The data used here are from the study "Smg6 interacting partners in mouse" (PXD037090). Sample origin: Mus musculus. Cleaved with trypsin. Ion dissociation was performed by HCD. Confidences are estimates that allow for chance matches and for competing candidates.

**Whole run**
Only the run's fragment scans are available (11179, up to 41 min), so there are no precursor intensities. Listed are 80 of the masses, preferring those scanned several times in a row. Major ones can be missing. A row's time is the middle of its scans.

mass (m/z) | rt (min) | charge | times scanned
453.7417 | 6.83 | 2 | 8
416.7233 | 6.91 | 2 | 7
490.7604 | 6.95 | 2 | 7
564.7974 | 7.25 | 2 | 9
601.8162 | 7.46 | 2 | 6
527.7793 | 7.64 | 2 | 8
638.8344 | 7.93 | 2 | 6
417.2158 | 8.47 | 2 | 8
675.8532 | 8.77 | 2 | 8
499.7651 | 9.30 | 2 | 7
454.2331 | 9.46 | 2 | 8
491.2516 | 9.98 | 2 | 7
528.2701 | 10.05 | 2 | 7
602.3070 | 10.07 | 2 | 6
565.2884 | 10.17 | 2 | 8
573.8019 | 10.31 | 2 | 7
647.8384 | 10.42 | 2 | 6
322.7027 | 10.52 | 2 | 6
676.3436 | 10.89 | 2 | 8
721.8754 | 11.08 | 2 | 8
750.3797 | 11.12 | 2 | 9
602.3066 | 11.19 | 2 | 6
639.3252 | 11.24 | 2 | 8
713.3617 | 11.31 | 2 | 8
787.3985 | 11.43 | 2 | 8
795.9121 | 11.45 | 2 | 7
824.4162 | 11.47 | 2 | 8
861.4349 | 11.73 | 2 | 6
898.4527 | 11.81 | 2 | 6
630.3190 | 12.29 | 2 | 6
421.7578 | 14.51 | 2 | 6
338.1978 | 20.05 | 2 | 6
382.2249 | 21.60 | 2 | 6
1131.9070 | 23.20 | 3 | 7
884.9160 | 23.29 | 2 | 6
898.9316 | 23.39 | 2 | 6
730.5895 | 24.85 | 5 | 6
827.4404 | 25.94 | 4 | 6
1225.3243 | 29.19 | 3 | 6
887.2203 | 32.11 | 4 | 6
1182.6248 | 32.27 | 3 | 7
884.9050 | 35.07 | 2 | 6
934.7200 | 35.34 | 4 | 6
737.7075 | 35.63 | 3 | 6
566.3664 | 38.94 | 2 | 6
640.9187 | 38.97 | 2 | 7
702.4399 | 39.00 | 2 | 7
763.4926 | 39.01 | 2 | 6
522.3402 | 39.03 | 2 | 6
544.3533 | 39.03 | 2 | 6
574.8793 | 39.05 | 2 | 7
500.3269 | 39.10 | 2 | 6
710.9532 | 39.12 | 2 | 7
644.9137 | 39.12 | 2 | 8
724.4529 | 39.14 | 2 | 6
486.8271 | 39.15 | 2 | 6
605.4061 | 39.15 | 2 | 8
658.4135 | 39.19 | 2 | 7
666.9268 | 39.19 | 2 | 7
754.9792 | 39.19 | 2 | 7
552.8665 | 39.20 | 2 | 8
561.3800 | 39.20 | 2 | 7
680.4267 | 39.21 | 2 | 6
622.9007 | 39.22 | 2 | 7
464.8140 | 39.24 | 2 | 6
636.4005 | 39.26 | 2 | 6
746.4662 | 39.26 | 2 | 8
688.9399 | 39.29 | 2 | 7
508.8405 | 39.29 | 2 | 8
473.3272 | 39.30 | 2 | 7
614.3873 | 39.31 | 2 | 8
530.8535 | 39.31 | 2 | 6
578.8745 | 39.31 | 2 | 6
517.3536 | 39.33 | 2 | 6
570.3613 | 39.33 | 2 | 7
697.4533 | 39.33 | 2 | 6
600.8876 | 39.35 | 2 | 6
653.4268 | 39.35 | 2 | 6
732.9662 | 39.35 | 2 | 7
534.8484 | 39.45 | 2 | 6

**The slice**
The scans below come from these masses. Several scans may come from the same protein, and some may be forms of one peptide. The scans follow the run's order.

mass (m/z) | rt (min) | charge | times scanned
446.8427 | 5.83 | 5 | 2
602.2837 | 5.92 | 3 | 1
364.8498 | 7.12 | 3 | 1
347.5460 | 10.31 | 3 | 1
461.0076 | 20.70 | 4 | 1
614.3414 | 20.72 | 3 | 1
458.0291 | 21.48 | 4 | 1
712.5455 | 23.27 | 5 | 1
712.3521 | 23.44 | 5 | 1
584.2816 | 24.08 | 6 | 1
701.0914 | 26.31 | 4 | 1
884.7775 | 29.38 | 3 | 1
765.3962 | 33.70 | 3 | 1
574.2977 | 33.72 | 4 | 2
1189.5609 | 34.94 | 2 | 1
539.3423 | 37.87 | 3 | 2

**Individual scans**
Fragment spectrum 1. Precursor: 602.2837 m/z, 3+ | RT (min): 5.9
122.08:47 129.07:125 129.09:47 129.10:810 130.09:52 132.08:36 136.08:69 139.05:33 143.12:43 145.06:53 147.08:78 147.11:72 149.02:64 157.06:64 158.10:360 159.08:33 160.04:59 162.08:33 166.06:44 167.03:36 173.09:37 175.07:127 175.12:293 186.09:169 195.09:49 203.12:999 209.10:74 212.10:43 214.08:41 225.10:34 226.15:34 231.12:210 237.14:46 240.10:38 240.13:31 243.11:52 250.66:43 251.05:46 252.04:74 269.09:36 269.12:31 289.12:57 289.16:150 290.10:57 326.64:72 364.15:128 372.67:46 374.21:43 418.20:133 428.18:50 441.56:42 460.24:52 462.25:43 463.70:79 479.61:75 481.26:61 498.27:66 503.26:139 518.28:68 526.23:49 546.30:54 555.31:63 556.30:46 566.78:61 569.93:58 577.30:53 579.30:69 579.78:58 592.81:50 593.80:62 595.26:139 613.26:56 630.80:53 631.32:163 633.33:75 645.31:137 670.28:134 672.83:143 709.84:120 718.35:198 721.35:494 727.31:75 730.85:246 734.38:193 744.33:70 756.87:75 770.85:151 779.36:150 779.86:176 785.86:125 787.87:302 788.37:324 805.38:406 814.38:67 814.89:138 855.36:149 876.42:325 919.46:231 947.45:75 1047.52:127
Best hit: MVNGNNQQGQTSKENR
Match confidence: 99%
From: HORMA domain-containing protein 1 (Hormad1, Q9D5T7)
Fragment assignments: {"y1": 175.12, "a2": 203.12, "b2": 231.12, "y2": 289.16, "y3": 418.20, "y8++": 460.24, "y4": 546.30, "y10-NH3++": 579.78, "y5": 633.33, "y11++": 645.31, "y13++": 730.85, "y6": 734.38, "y14-NH3++": 779.36, "y14-NH3++ 13C": 779.86, "y14++": 787.87, "y14++ 13C": 788.37, "y8": 919.46, "y9": 1047.52}

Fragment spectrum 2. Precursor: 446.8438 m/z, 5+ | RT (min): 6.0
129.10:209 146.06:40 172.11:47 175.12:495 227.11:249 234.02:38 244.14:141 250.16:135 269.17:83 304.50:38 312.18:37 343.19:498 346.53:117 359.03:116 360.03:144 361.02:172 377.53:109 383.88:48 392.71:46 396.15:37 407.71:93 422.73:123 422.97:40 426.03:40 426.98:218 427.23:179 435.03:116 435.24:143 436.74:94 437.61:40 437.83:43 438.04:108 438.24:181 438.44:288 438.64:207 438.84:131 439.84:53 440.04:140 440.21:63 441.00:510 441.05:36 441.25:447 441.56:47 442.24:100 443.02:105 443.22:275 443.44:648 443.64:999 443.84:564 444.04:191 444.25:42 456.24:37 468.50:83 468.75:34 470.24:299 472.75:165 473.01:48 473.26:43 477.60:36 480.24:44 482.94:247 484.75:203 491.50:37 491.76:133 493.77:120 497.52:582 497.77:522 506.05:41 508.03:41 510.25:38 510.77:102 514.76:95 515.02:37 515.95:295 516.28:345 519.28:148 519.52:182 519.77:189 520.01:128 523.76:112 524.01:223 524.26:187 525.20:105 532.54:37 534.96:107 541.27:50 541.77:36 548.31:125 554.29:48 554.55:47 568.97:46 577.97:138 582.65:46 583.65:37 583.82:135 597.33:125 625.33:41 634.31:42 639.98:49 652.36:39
Best hit: SRPETGRPRPKGPEGERPAR
Match confidence: 99%
From: Small ribosomal subunit protein eS10 (Rps10, P63325)
Fragment assignments: {"y3++": 172.11, "y1": 175.12, "b2-NH3": 227.11, "b2": 244.14, "y4++": 250.16, "y8+++": 304.50, "y6++": 343.19, "b9+++": 346.53, "b7++": 392.71, "y7++": 407.71, "a4": 442.24, "parent-NH3^5": 443.44, "y8++": 456.24, "b4": 470.24, "y13+++": 482.94, "y9++": 484.75, "b9-NH3++": 510.77, "b14+++": 515.95, "b14+++ 13C": 516.28, "b9++": 519.28, "b15+++": 534.96, "PETGR internal": 541.27, "b16+++": 577.97, "y11++": 597.33}

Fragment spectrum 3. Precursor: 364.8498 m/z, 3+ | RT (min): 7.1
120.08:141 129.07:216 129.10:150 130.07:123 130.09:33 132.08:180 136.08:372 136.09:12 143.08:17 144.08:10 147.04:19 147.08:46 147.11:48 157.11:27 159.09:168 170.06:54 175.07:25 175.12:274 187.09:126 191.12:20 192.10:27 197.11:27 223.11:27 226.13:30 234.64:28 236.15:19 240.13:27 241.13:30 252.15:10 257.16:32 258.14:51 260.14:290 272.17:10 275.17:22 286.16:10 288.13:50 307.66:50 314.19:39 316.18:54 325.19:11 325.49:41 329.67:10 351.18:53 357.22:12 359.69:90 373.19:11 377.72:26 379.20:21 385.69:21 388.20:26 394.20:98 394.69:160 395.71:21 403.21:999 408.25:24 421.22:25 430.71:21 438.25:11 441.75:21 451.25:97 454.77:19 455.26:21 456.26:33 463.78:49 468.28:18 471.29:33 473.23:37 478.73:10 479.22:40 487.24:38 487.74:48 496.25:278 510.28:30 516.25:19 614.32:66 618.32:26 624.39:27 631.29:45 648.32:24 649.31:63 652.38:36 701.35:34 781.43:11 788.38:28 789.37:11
Best hit: TWSSYHRR
Match confidence: 99%
From: Coiled-coil domain-containing glutamate-rich protein 1 (Ccer1, Q9CQL2)
Fragment assignments: {"immonium Y": 136.08, "SS-CO internal": 147.08, "y1-H2O": 157.11, "immonium W": 159.09, "SS internal": 175.07, "y1": 175.12, "y3-NH3++": 226.13, "y3++": 234.64, "a2": 260.14, "b2": 288.13, "y4-NH3++": 307.66, "y2-NH3": 314.19, "y4++": 316.18, "y5-NH3++": 351.18, "y5++": 359.69, "y6-H2O++": 394.20, "y6-NH3++": 394.69, "y6++": 403.21, "y3-NH3": 451.25, "y3": 468.28, "y7-H2O++": 487.24, "y7-NH3++": 487.74, "y7++": 496.25, "y4-NH3": 614.32, "y5-NH3": 701.35, "y6-NH3": 788.38}

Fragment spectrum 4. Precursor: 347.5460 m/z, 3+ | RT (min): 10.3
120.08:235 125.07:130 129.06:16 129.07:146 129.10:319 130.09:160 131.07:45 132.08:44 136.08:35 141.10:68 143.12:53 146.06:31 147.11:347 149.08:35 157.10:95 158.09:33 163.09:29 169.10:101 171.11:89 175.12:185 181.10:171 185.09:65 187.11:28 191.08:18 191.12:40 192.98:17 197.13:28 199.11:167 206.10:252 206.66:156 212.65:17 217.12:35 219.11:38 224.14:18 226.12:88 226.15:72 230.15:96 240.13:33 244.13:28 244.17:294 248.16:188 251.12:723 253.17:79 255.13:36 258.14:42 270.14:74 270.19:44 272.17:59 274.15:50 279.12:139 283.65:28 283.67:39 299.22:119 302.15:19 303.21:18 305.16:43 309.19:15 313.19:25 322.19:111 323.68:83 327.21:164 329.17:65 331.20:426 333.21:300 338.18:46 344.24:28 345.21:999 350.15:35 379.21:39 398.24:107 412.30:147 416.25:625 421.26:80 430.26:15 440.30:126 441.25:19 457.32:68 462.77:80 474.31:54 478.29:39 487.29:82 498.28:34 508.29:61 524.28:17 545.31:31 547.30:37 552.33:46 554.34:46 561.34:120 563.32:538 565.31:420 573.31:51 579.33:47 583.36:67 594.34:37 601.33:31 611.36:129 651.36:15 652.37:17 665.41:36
Best hit: IRGINGVSPK
Match confidence: 99%
From: Large ribosomal subunit protein uL30 (Rpl7, P14148)
Fragment assignments: {"y1-H2O": 129.10, "y1-NH3": 130.09, "y1": 147.11, "y3-H2O++": 157.10, "y2-H2O": 226.15, "y2": 244.17, "b2-NH3": 253.17, "b2": 270.19, "a3": 299.22, "y3-H2O": 313.19, "y3": 331.20, "a4": 412.30, "y4": 430.26, "b4": 440.30, "y5": 487.29, "b5": 554.34, "a6": 583.36, "b6-NH3": 594.34, "y6": 601.33, "b6": 611.36}

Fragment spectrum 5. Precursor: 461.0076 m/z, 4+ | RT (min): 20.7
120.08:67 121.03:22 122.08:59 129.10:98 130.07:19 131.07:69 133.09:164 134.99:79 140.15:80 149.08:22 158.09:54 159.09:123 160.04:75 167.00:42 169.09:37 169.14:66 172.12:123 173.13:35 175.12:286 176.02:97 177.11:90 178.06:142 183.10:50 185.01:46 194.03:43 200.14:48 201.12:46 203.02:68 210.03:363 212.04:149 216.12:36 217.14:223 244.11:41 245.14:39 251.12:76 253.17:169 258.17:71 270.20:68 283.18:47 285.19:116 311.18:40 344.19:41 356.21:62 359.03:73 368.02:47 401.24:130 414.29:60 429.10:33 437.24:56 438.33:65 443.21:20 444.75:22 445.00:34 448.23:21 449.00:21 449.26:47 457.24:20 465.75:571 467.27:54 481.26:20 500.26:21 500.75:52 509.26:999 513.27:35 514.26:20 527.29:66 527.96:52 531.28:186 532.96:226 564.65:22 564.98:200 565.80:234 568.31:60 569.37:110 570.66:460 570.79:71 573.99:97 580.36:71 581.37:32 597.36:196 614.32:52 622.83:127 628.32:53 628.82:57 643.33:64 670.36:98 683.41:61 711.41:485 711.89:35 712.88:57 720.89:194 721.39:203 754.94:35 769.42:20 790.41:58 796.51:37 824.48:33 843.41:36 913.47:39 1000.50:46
Best hit: MLRPVNLSGWRAPGMR
Match confidence: 90%
From: Coiled-coil domain-containing glutamate-rich protein 1 (Ccer1, Q9CQL2)
Fragment assignments: {"y1-NH3": 158.09, "immonium W": 159.09, "y1": 175.12, "b3++": 201.12, "GW-CO internal": 216.12, "a2": 217.14, "GW internal": 244.11, "b2": 245.14, "LR internal": 270.20, "PVN internal": 311.18, "y6++": 344.19, "b6++": 356.21, "b3": 401.24, "y7++": 437.24, "y4-NH3": 443.21, "y8++": 465.75, "RPVN internal": 467.27, "b4-NH3": 481.26, "y9-H2O++": 500.26, "y9-NH3++": 500.75, "y9++": 509.26, "y5": 531.28, "y14+++": 532.96, "y10++": 565.80, "a5": 569.37, "y15+++": 570.66, "b5": 597.36, "y11++": 622.83, "y6-NH3": 670.36, "a6": 683.41, "b6": 711.41, "y13-H2O++": 711.89, "y13++": 720.89, "y13++ 13C": 721.39, "y9-NH3": 1000.50}

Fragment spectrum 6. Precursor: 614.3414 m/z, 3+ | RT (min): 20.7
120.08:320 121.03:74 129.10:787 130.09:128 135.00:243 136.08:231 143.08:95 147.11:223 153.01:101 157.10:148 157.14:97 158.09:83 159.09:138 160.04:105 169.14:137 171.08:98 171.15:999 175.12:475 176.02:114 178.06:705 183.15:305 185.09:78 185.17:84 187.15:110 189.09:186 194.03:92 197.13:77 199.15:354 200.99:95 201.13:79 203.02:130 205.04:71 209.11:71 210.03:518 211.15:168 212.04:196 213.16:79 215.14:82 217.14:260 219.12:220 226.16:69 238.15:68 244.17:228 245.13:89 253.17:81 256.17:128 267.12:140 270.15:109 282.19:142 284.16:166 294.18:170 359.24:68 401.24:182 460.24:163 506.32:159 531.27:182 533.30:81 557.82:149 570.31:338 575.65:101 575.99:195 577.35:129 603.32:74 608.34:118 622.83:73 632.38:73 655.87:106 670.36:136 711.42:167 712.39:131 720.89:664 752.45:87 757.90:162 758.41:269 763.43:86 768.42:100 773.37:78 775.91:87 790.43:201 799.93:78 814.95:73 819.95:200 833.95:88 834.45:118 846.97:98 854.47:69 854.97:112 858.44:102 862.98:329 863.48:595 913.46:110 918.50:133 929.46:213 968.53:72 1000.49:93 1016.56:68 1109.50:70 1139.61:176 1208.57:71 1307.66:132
The same neutral mass as scan 5, at another charge and at about the same time. Shared peaks include scan 5's b2, b3, b3++, b6, y1, y5, y11++ and y13++.
Best hit: MLRPVNLSGWRAPGMR
Match confidence: 90%
From: Coiled-coil domain-containing glutamate-rich protein 1 (Ccer1, Q9CQL2)
Fragment assignments: {"y1-NH3": 158.09, "immonium W": 159.09, "y1": 175.12, "b3++": 201.13, "a2": 217.14, "b2": 245.13, "b3": 401.24, "y4": 460.24, "y5": 531.27, "parent-H2O+++": 608.34, "y11++": 622.83, "b11++": 655.87, "y6-NH3": 670.36, "b6": 711.42, "y13++": 720.89, "b14++": 768.42, "y14-NH3++": 790.43, "b15++": 833.95, "b15++ 13C": 834.45, "y15-NH3++": 846.97, "y8-NH3": 913.46, "y9-NH3": 1000.49}

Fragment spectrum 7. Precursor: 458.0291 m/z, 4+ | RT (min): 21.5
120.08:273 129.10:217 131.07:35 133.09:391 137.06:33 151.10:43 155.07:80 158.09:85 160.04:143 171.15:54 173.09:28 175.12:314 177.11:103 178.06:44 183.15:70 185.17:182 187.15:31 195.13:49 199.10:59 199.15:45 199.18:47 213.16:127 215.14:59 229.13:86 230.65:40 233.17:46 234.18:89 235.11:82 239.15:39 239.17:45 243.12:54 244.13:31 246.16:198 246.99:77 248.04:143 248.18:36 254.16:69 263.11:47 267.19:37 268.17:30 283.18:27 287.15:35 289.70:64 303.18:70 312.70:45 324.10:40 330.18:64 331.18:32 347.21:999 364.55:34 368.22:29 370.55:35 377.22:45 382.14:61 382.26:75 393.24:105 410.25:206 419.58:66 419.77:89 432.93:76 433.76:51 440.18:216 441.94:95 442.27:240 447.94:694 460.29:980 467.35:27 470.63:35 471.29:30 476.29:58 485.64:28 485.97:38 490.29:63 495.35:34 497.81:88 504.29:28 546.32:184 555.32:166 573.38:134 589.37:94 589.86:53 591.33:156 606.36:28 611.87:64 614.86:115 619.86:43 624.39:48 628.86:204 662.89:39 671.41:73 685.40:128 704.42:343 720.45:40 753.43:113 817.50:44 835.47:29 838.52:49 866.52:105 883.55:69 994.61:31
Best hit: KIVM[Oxidation]HKIRPHIATLR
Match confidence: 75%
From: Pumilio homolog 1 (Pum1, Q80U78), if the peptide is right
Fragment assignments: {"y1-NH3": 158.09, "y1": 175.12, "y3++": 195.13, "y4++": 230.65, "y6-NH3++": 347.21, "b6-H2O++": 368.22, "b6++": 377.22, "b10+++": 419.58, "b7++": 433.76, "y4-H2O": 442.27, "y11+++": 447.94, "y4": 460.29, "y5": 573.38, "b10-H2O++": 619.86, "b10++": 628.86, "y11-NH3++": 662.89, "y11++": 671.41, "b11++": 685.40, "b6": 753.43, "a7": 838.52, "b7": 866.52}

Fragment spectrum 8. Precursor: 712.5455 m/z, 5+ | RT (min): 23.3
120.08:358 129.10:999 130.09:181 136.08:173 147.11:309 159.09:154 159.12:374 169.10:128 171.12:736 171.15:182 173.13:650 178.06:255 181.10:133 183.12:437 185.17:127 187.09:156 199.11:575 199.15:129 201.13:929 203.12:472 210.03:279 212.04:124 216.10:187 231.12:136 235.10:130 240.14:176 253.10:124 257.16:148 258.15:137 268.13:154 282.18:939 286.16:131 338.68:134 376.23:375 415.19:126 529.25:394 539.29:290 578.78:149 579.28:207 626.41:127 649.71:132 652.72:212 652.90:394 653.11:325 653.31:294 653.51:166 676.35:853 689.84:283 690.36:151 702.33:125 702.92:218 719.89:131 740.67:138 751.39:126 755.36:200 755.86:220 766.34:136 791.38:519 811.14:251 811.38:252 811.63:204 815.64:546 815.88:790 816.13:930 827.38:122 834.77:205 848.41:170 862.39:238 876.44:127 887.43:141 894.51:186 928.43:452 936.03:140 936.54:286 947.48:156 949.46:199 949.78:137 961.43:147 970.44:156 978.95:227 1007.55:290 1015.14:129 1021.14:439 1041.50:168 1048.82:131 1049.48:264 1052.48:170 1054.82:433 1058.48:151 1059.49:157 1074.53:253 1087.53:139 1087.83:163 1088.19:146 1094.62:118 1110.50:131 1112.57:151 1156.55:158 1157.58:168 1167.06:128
Best hit: LSVPTSEWQRGDVFTC[Carbamidomethyl]SVMHEALHN[Deamidated]HYTQK
Match confidence: 90%
Fragment assignments: {"immonium F": 120.08, "y1-H2O": 129.10, "y1-NH3": 130.09, "immonium Y": 136.08, "y1": 147.11, "immonium W": 159.09, "a2": 173.13, "b2-H2O": 183.12, "b2": 201.13, "y2-H2O": 257.16, "y2-NH3": 258.15, "b3-H2O": 282.18, "y5++": 338.68, "y3": 376.23, "PTSE internal": 415.19, "y4": 539.29, "y5": 676.35, "y11++": 689.84, "y12++": 755.36, "y12++ 13C": 755.86, "y6": 791.38, "y14++": 848.41, "y16-NH3++": 970.44, "y16++": 978.95, "y25+++": 1021.14, "y17++": 1052.48, "y26+++": 1054.82, "y9": 1112.57}

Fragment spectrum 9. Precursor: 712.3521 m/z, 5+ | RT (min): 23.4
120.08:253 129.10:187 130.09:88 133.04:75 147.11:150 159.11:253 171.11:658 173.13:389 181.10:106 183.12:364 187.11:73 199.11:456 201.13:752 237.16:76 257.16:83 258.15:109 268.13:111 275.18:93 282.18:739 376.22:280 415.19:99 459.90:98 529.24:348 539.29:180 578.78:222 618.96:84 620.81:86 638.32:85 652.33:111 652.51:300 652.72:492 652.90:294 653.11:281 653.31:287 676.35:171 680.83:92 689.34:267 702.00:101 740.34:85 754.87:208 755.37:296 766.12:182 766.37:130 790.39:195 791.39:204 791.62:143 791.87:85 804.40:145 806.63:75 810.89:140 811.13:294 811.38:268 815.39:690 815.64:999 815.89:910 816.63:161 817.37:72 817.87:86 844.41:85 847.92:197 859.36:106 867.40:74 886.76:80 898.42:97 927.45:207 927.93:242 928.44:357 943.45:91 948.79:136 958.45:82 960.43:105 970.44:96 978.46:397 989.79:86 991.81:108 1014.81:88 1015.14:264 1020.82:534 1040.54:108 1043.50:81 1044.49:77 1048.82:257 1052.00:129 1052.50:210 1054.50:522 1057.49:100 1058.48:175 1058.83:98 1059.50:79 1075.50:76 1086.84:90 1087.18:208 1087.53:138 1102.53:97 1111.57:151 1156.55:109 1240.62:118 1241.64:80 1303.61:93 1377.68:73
Compared with scan 8, the neutral mass is about 0.97 Da lighter. Recurring here: that scan's b2, y1, y3, y4 and y5. Moved by the same mass, divided by the ion's charge: that scan's y11++ to 689.34, y12++ to 754.87, y14++ to 847.92, y16++ to 978.46, y17++ to 1052.00.
Best hit: LSVPTSEWQRGDVFTC[Carbamidomethyl]SVMHEALHNHYTQK
Match confidence: 90%
Fragment assignments: {"immonium F": 120.08, "y1-H2O": 129.10, "y1-NH3": 130.09, "immonium C(cam)": 133.04, "y1": 147.11, "a2": 173.13, "b2-H2O": 183.12, "b2": 201.13, "y2-H2O": 257.16, "y2-NH3": 258.15, "y2": 275.18, "b3-H2O": 282.18, "y3": 376.22, "PTSE internal": 415.19, "y11+++": 459.90, "y4": 539.29, "y15+++": 618.96, "y10++": 620.81, "y27^5": 652.51, "y27^5 13C": 652.72, "y5": 676.35, "y11-NH3++": 680.83, "y11++": 689.34, "y12++": 754.87, "y12++ 13C": 755.37, "y6": 790.39, "y13++": 804.40, "y14++": 847.92, "y22+++": 886.76, "y7": 927.45, "y15++": 927.93, "y15++ 13C": 928.44, "y23+++": 948.79, "y16++": 978.46, "y24+++": 991.81, "y25+++": 1020.82, "y8": 1040.54, "y17++": 1052.00, "y17++ 13C": 1052.50, "y26+++": 1054.50, "y27+++": 1086.84, "y27+++ 13C": 1087.18, "y9": 1111.57, "y10": 1240.62, "b11": 1241.64, "y11": 1377.68}

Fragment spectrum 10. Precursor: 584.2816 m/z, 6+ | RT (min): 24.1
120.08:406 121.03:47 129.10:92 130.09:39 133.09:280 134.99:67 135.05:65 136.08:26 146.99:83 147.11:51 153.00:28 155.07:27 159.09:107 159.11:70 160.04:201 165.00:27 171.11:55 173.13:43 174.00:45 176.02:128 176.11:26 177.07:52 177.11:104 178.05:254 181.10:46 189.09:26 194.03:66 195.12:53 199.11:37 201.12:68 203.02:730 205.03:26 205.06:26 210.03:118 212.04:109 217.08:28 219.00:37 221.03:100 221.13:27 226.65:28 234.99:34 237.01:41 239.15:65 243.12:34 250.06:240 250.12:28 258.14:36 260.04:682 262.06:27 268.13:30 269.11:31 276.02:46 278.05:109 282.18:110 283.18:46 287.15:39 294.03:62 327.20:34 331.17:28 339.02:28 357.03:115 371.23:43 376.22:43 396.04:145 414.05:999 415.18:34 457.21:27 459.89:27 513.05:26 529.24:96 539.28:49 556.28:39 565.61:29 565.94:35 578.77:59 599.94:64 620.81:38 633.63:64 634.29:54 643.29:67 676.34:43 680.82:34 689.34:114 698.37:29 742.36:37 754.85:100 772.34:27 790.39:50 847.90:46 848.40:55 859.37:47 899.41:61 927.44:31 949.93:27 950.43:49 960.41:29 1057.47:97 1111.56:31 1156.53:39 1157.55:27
Against scan 9, the neutral mass is about 57.08 Da lighter. Recurring here: that scan's y6, y7, y9, y10++, y11++, y11+++, y12++ and y14++. Moved by the same mass, divided by the ion's charge: that scan's y15++ to 899.41, y15+++ to 599.94, y16++ to 949.93.
Best hit: LSVPTSEWQRGDVFTCSVMHEALHNHYTQK
Match confidence: 90%
Fragment assignments: {"immonium F": 120.08, "y1-H2O": 129.10, "y1-NH3": 130.09, "immonium Y": 136.08, "y1": 147.11, "immonium W": 159.09, "a2": 173.13, "b2": 201.12, "y2-NH3": 258.14, "b3-H2O": 282.18, "y3": 376.22, "PTSE internal": 415.18, "QRGD internal": 457.21, "y11+++": 459.89, "y4": 539.28, "y9++": 556.28, "y14+++": 565.61, "y14+++ 13C": 565.94, "y15+++": 599.94, "y10++": 620.81, "y16+++": 633.63, "y5": 676.34, "y11-NH3++": 680.82, "y11++": 689.34, "y12++": 754.85, "y6": 790.39, "y14++": 847.90, "y14++ 13C": 848.40, "y15++": 899.41, "y7": 927.44, "y16++": 949.93, "y16++ 13C": 950.43, "y9": 1111.56}

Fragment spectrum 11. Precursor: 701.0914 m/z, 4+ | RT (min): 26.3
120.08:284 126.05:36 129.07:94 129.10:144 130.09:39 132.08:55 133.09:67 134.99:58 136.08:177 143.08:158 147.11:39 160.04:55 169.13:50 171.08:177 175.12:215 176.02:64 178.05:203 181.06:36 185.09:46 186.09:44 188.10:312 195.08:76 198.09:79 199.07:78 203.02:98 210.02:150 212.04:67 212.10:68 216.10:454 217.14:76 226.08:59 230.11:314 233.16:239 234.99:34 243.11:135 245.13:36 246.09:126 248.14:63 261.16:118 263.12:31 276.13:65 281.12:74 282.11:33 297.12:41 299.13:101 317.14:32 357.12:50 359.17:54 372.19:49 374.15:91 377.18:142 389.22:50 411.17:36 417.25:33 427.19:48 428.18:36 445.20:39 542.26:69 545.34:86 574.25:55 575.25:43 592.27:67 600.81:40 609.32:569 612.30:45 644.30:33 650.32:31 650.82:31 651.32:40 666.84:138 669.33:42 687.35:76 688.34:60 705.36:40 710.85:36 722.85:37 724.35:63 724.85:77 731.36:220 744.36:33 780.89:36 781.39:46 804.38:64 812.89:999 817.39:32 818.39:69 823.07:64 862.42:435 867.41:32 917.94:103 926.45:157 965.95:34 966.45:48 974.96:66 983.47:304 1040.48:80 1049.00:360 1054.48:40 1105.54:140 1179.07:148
Best hit: NTTQFIMNQVYEDMRQQEKLER
Match confidence: 99%
From: Coiled-coil domain-containing glutamate-rich protein 1 (Ccer1, Q9CQL2)
Fragment assignments: {"immonium F": 120.08, "immonium Y": 136.08, "y1": 175.12, "a2": 188.10, "b2-H2O": 198.09, "b2-NH3": 199.07, "TQ-H2O internal": 212.10, "b2": 216.10, "IM-CO internal": 217.14, "TQ internal": 230.11, "FI-CO internal": 233.16, "NQ internal": 243.11, "IM internal": 245.13, "MN internal": 246.09, "QF-CO internal": 248.14, "FI internal": 261.16, "QF internal": 276.13, "b3-H2O": 299.13, "b3": 317.14, "IMN internal": 359.17, "MNQ internal": 374.15, "TQF internal": 377.18, "QFI internal": 389.22, "y3": 417.25, "b4-H2O": 427.19, "b4": 445.20, "y12+++": 542.26, "y4": 545.34, "b5-NH3": 575.25, "b5": 592.27, "y9-NH3++": 600.81, "y9++": 609.32, "y10++": 666.84, "b6-H2O": 687.35, "b6-NH3": 688.34, "b6": 705.36, "y11-NH3++": 722.85, "y11++": 731.36, "y12-NH3++": 804.38, "y12++": 812.89, "b7-H2O": 818.39, "y13++": 862.42, "y14-NH3++": 917.94, "y14++": 926.45, "y15-NH3++": 974.96, "y15++": 983.47, "y16-NH3++": 1040.48, "y16++": 1049.00, "y17++": 1105.54, "y18++": 1179.07}

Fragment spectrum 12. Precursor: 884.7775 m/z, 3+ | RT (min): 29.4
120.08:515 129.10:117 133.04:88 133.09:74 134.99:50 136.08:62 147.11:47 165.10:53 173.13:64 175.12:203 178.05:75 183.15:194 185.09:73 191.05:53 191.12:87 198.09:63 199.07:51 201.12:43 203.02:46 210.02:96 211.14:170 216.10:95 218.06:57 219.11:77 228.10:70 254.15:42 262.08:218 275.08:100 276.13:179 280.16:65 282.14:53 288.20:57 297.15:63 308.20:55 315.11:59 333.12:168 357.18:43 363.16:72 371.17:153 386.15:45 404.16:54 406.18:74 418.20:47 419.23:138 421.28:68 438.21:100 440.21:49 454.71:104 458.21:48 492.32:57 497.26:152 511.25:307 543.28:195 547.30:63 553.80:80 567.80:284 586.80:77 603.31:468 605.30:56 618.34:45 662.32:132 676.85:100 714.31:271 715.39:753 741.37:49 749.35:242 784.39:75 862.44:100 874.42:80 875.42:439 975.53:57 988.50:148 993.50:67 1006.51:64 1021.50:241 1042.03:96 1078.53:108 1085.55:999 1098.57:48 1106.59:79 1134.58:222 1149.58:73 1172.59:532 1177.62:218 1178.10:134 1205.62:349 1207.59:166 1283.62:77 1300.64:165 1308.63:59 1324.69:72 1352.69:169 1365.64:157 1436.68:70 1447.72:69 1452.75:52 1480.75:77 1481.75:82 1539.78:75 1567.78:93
Best hit: C[Carbamidomethyl]GGPWRPPLIAFQSPLC[Carbamidomethyl]PAQMIR
Match confidence: 99%
From: Coiled-coil domain-containing glutamate-rich protein 1 (Ccer1, Q9CQL2)
Fragment assignments: {"immonium F": 120.08, "a1": 133.04, "y1": 175.12, "PL-CO internal": 183.15, "SP internal": 185.09, "AF-CO internal": 191.12, "QS-H2O internal": 198.09, "PL internal": 211.14, "QS internal": 216.10, "b2": 218.06, "AF internal": 219.11, "b3": 275.08, "FQ internal": 276.13, "y2": 288.20, "PAQ internal": 297.15, "PPL internal": 308.20, "FQS internal": 363.16, "PLC[Carbamidomethyl] internal": 371.17, "b7++": 406.18, "PPLI internal": 421.28, "y7++": 438.21, "b8++": 454.71, "PPLIA internal": 492.32, "b9++": 511.25, "y9++": 543.28, "y4": 547.30, "b10++": 567.80, "y10++": 586.80, "b11++": 603.31, "y5": 618.34, "b12++": 676.85, "b6": 714.31, "y6": 715.39, "b14++": 784.39, "y7": 875.42, "y8": 988.50, "a9": 993.50, "b9": 1021.50, "y9": 1085.55, "a10": 1106.59, "b10": 1134.58, "y10": 1172.59, "b11": 1205.62, "y11-NH3": 1283.62, "y11": 1300.64, "a12": 1324.69, "b12": 1352.69, "y12": 1447.72, "a13": 1452.75, "b13": 1480.75, "b13 13C": 1481.75, "a14": 1539.78, "b14": 1567.78}

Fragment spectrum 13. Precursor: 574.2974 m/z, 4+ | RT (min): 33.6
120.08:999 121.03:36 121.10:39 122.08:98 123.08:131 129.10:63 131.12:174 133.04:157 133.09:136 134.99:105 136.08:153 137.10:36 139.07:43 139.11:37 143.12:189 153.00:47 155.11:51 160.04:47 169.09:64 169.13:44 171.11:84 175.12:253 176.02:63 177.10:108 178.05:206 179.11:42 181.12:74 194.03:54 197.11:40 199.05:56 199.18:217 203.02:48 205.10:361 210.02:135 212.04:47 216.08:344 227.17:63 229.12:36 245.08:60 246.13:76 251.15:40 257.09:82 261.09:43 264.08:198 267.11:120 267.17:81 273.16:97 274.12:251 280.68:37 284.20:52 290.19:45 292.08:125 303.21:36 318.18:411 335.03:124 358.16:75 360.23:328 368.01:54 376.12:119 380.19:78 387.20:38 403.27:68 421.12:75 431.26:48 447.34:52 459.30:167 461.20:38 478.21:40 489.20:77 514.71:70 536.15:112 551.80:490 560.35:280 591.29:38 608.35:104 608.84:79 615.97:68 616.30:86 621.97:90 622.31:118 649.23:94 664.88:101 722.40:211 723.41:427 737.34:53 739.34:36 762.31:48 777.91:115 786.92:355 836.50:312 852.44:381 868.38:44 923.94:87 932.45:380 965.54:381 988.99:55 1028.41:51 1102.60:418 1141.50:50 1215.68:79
Best hit: FGIIC[Carbamidomethyl]MEDLIHEIYTVGKR
Match confidence: 99%
From: Large ribosomal subunit protein uL30 (Rpl7, P14148)
Fragment assignments: {"immonium F": 120.08, "immonium C(cam)": 133.04, "immonium Y": 136.08, "GI-CO internal": 143.12, "GI internal": 171.11, "y1": 175.12, "a2": 177.10, "II-CO internal": 199.18, "b2": 205.10, "II internal": 227.17, "DL internal": 229.12, "ED internal": 245.08, "IC[Carbamidomethyl]-CO internal": 246.13, "IH internal": 251.15, "ME internal": 261.09, "C[Carbamidomethyl]M-CO internal": 264.08, "HE internal": 267.11, "IC[Carbamidomethyl] internal": 274.12, "y5++": 280.68, "GII internal": 284.20, "a3": 290.19, "C[Carbamidomethyl]M internal": 292.08, "y2": 303.21, "b3": 318.18, "EDL internal": 358.16, "y3": 360.23, "MED internal": 376.12, "IHE internal": 380.19, "IIC[Carbamidomethyl] internal": 387.20, "a4": 403.27, "C[Carbamidomethyl]ME internal": 421.12, "b4": 431.26, "y4": 459.30, "MEDL internal": 489.20, "C[Carbamidomethyl]MED internal": 536.15, "y9++": 551.80, "y5": 560.35, "b5": 591.29, "y15+++": 621.97, "y15+++ 13C": 622.31, "y11++": 664.88, "y12++": 722.40, "y6": 723.41, "y13-H2O++": 777.91, "y13++": 786.92, "y7": 836.50, "y14++": 852.44, "y15-NH3++": 923.94, "y15++": 932.45, "y8": 965.54, "y16++": 988.99, "y9": 1102.60, "y10": 1215.68}

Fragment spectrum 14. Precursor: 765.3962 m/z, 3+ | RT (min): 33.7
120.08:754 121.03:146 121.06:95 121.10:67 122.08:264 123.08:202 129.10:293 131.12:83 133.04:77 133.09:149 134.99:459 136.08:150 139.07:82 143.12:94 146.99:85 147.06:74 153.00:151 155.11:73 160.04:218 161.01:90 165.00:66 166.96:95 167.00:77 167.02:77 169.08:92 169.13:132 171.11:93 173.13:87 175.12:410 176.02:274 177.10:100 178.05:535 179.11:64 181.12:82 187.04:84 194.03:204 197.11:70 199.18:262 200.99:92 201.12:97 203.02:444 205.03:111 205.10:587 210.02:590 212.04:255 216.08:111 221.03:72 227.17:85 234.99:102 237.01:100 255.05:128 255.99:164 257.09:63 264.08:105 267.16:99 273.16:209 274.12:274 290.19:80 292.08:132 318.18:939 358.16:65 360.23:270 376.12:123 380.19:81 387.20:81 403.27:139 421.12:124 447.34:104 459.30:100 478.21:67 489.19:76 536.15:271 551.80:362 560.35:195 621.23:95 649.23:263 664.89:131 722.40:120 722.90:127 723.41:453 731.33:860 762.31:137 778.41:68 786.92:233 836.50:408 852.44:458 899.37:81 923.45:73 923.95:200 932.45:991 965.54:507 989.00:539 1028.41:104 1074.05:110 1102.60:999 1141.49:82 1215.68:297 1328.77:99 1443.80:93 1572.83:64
The same neutral mass as scan 13, in a different charge state and at about the same time. The peaks in common include scan 13's y9++, y10, y11++, y12++, y13++, y14++, y15++ and y16++.
Best hit: FGIIC[Carbamidomethyl]MEDLIHEIYTVGKR
Match confidence: 99%
From: Large ribosomal subunit protein uL30 (Rpl7, P14148)
Fragment assignments: {"immonium F": 120.08, "immonium C(cam)": 133.04, "immonium Y": 136.08, "GI-CO internal": 143.12, "GI internal": 171.11, "TV-CO internal": 173.13, "y1": 175.12, "a2": 177.10, "II-CO internal": 199.18, "TV internal": 201.12, "b2": 205.10, "II internal": 227.17, "C[Carbamidomethyl]M-CO internal": 264.08, "IC[Carbamidomethyl] internal": 274.12, "a3": 290.19, "C[Carbamidomethyl]M internal": 292.08, "b3": 318.18, "EDL internal": 358.16, "y3": 360.23, "MED internal": 376.12, "IHE internal": 380.19, "IIC[Carbamidomethyl] internal": 387.20, "C[Carbamidomethyl]ME internal": 421.12, "y4": 459.30, "C[Carbamidomethyl]MED internal": 536.15, "y9++": 551.80, "y5": 560.35, "y11++": 664.89, "y12++": 722.40, "y12++ 13C": 722.90, "y6": 723.41, "y13-NH3++": 778.41, "y13++": 786.92, "y7": 836.50, "y14++": 852.44, "y15-H2O++": 923.45, "y15-NH3++": 923.95, "y15++": 932.45, "y8": 965.54, "y16++": 989.00, "y18++": 1074.05, "y9": 1102.60, "y10": 1215.68, "y11": 1328.77, "y12": 1443.80, "y13": 1572.83}

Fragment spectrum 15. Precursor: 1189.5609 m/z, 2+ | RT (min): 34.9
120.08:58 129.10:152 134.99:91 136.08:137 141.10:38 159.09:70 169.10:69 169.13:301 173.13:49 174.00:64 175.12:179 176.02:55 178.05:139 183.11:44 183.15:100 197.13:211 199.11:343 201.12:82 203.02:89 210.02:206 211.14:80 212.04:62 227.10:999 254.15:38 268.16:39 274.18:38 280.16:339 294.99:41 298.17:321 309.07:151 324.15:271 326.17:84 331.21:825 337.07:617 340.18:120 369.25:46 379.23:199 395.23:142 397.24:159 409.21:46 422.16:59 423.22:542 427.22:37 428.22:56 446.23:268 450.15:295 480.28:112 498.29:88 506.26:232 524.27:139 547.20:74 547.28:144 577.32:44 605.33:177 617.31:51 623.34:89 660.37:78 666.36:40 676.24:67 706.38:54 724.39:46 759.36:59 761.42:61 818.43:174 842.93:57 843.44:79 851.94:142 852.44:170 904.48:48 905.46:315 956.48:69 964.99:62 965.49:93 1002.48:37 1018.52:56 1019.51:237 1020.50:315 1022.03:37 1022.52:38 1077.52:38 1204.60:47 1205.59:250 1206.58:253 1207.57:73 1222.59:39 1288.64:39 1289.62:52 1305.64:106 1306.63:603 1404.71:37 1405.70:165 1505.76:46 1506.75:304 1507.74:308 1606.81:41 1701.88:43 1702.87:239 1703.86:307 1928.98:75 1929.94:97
Best hit: no confident match

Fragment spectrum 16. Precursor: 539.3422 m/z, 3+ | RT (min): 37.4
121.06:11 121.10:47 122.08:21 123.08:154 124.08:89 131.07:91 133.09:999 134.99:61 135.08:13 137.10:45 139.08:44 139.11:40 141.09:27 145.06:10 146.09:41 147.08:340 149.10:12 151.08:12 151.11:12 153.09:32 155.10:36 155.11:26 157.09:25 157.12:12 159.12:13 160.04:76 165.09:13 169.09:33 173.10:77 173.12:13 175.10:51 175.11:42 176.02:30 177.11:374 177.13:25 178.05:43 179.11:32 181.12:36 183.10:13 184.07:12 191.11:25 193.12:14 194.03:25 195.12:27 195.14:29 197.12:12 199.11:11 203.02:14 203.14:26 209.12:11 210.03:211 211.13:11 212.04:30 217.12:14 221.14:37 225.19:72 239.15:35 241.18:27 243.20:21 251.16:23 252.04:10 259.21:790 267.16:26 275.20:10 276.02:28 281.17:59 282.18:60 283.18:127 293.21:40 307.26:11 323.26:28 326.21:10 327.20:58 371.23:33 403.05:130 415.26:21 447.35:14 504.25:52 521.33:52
Best hit: none found

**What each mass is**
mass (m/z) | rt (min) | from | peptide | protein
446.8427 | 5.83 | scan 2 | SRPETGRPRPKGPEGERPAR | Rps10
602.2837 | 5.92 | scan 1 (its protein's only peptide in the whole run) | MVNGNNQQGQTSKENR | Hormad1 (rests on one peptide)
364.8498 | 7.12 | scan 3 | TWSSYHRR | Ccer1
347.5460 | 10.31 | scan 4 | IRGINGVSPK | Rpl7
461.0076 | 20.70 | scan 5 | MLRPVNLSGWRAPGMR | Ccer1
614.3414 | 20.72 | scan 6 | MLRPVNLSGWRAPGMR | Ccer1
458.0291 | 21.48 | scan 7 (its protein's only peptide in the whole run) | KIVM[Oxidation]HKIRPHIATLR (uncertain) | Pum1, if the peptide is right (rests on one peptide)
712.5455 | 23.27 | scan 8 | LSVPTSEWQRGDVFTC[Carbamidomethyl]SVMHEALHN[Deamidated]HYTQK | -
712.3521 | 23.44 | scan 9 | LSVPTSEWQRGDVFTC[Carbamidomethyl]SVMHEALHNHYTQK | -
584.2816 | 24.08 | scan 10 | LSVPTSEWQRGDVFTCSVMHEALHNHYTQK | -
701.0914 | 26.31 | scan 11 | NTTQFIMNQVYEDMRQQEKLER | Ccer1
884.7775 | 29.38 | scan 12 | C[Carbamidomethyl]GGPWRPPLIAFQSPLC[Carbamidomethyl]PAQMIR | Ccer1
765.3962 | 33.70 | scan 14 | FGIIC[Carbamidomethyl]MEDLIHEIYTVGKR | Rpl7
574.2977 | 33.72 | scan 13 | FGIIC[Carbamidomethyl]MEDLIHEIYTVGKR | Rpl7
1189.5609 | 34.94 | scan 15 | unknown | -
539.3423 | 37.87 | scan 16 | likely a PEG-type polymer or detergent, one of a series with steps of C2H4O | -

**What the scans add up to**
- Scans 3, 5, 6, 11 and 12: 4 peptides of Coiled-coil domain-containing glutamate-rich protein 1 (Ccer1, Q9CQL2). These scans cover residues 27-34, 87-109, 168-183 and 187-208 of its 403 residues.
- Scans 4, 13 and 14: 2 peptides of Large ribosomal subunit protein uL30 (Rpl7, P14148). These scans cover residues 117-126 and 204-222 of its 270 residues.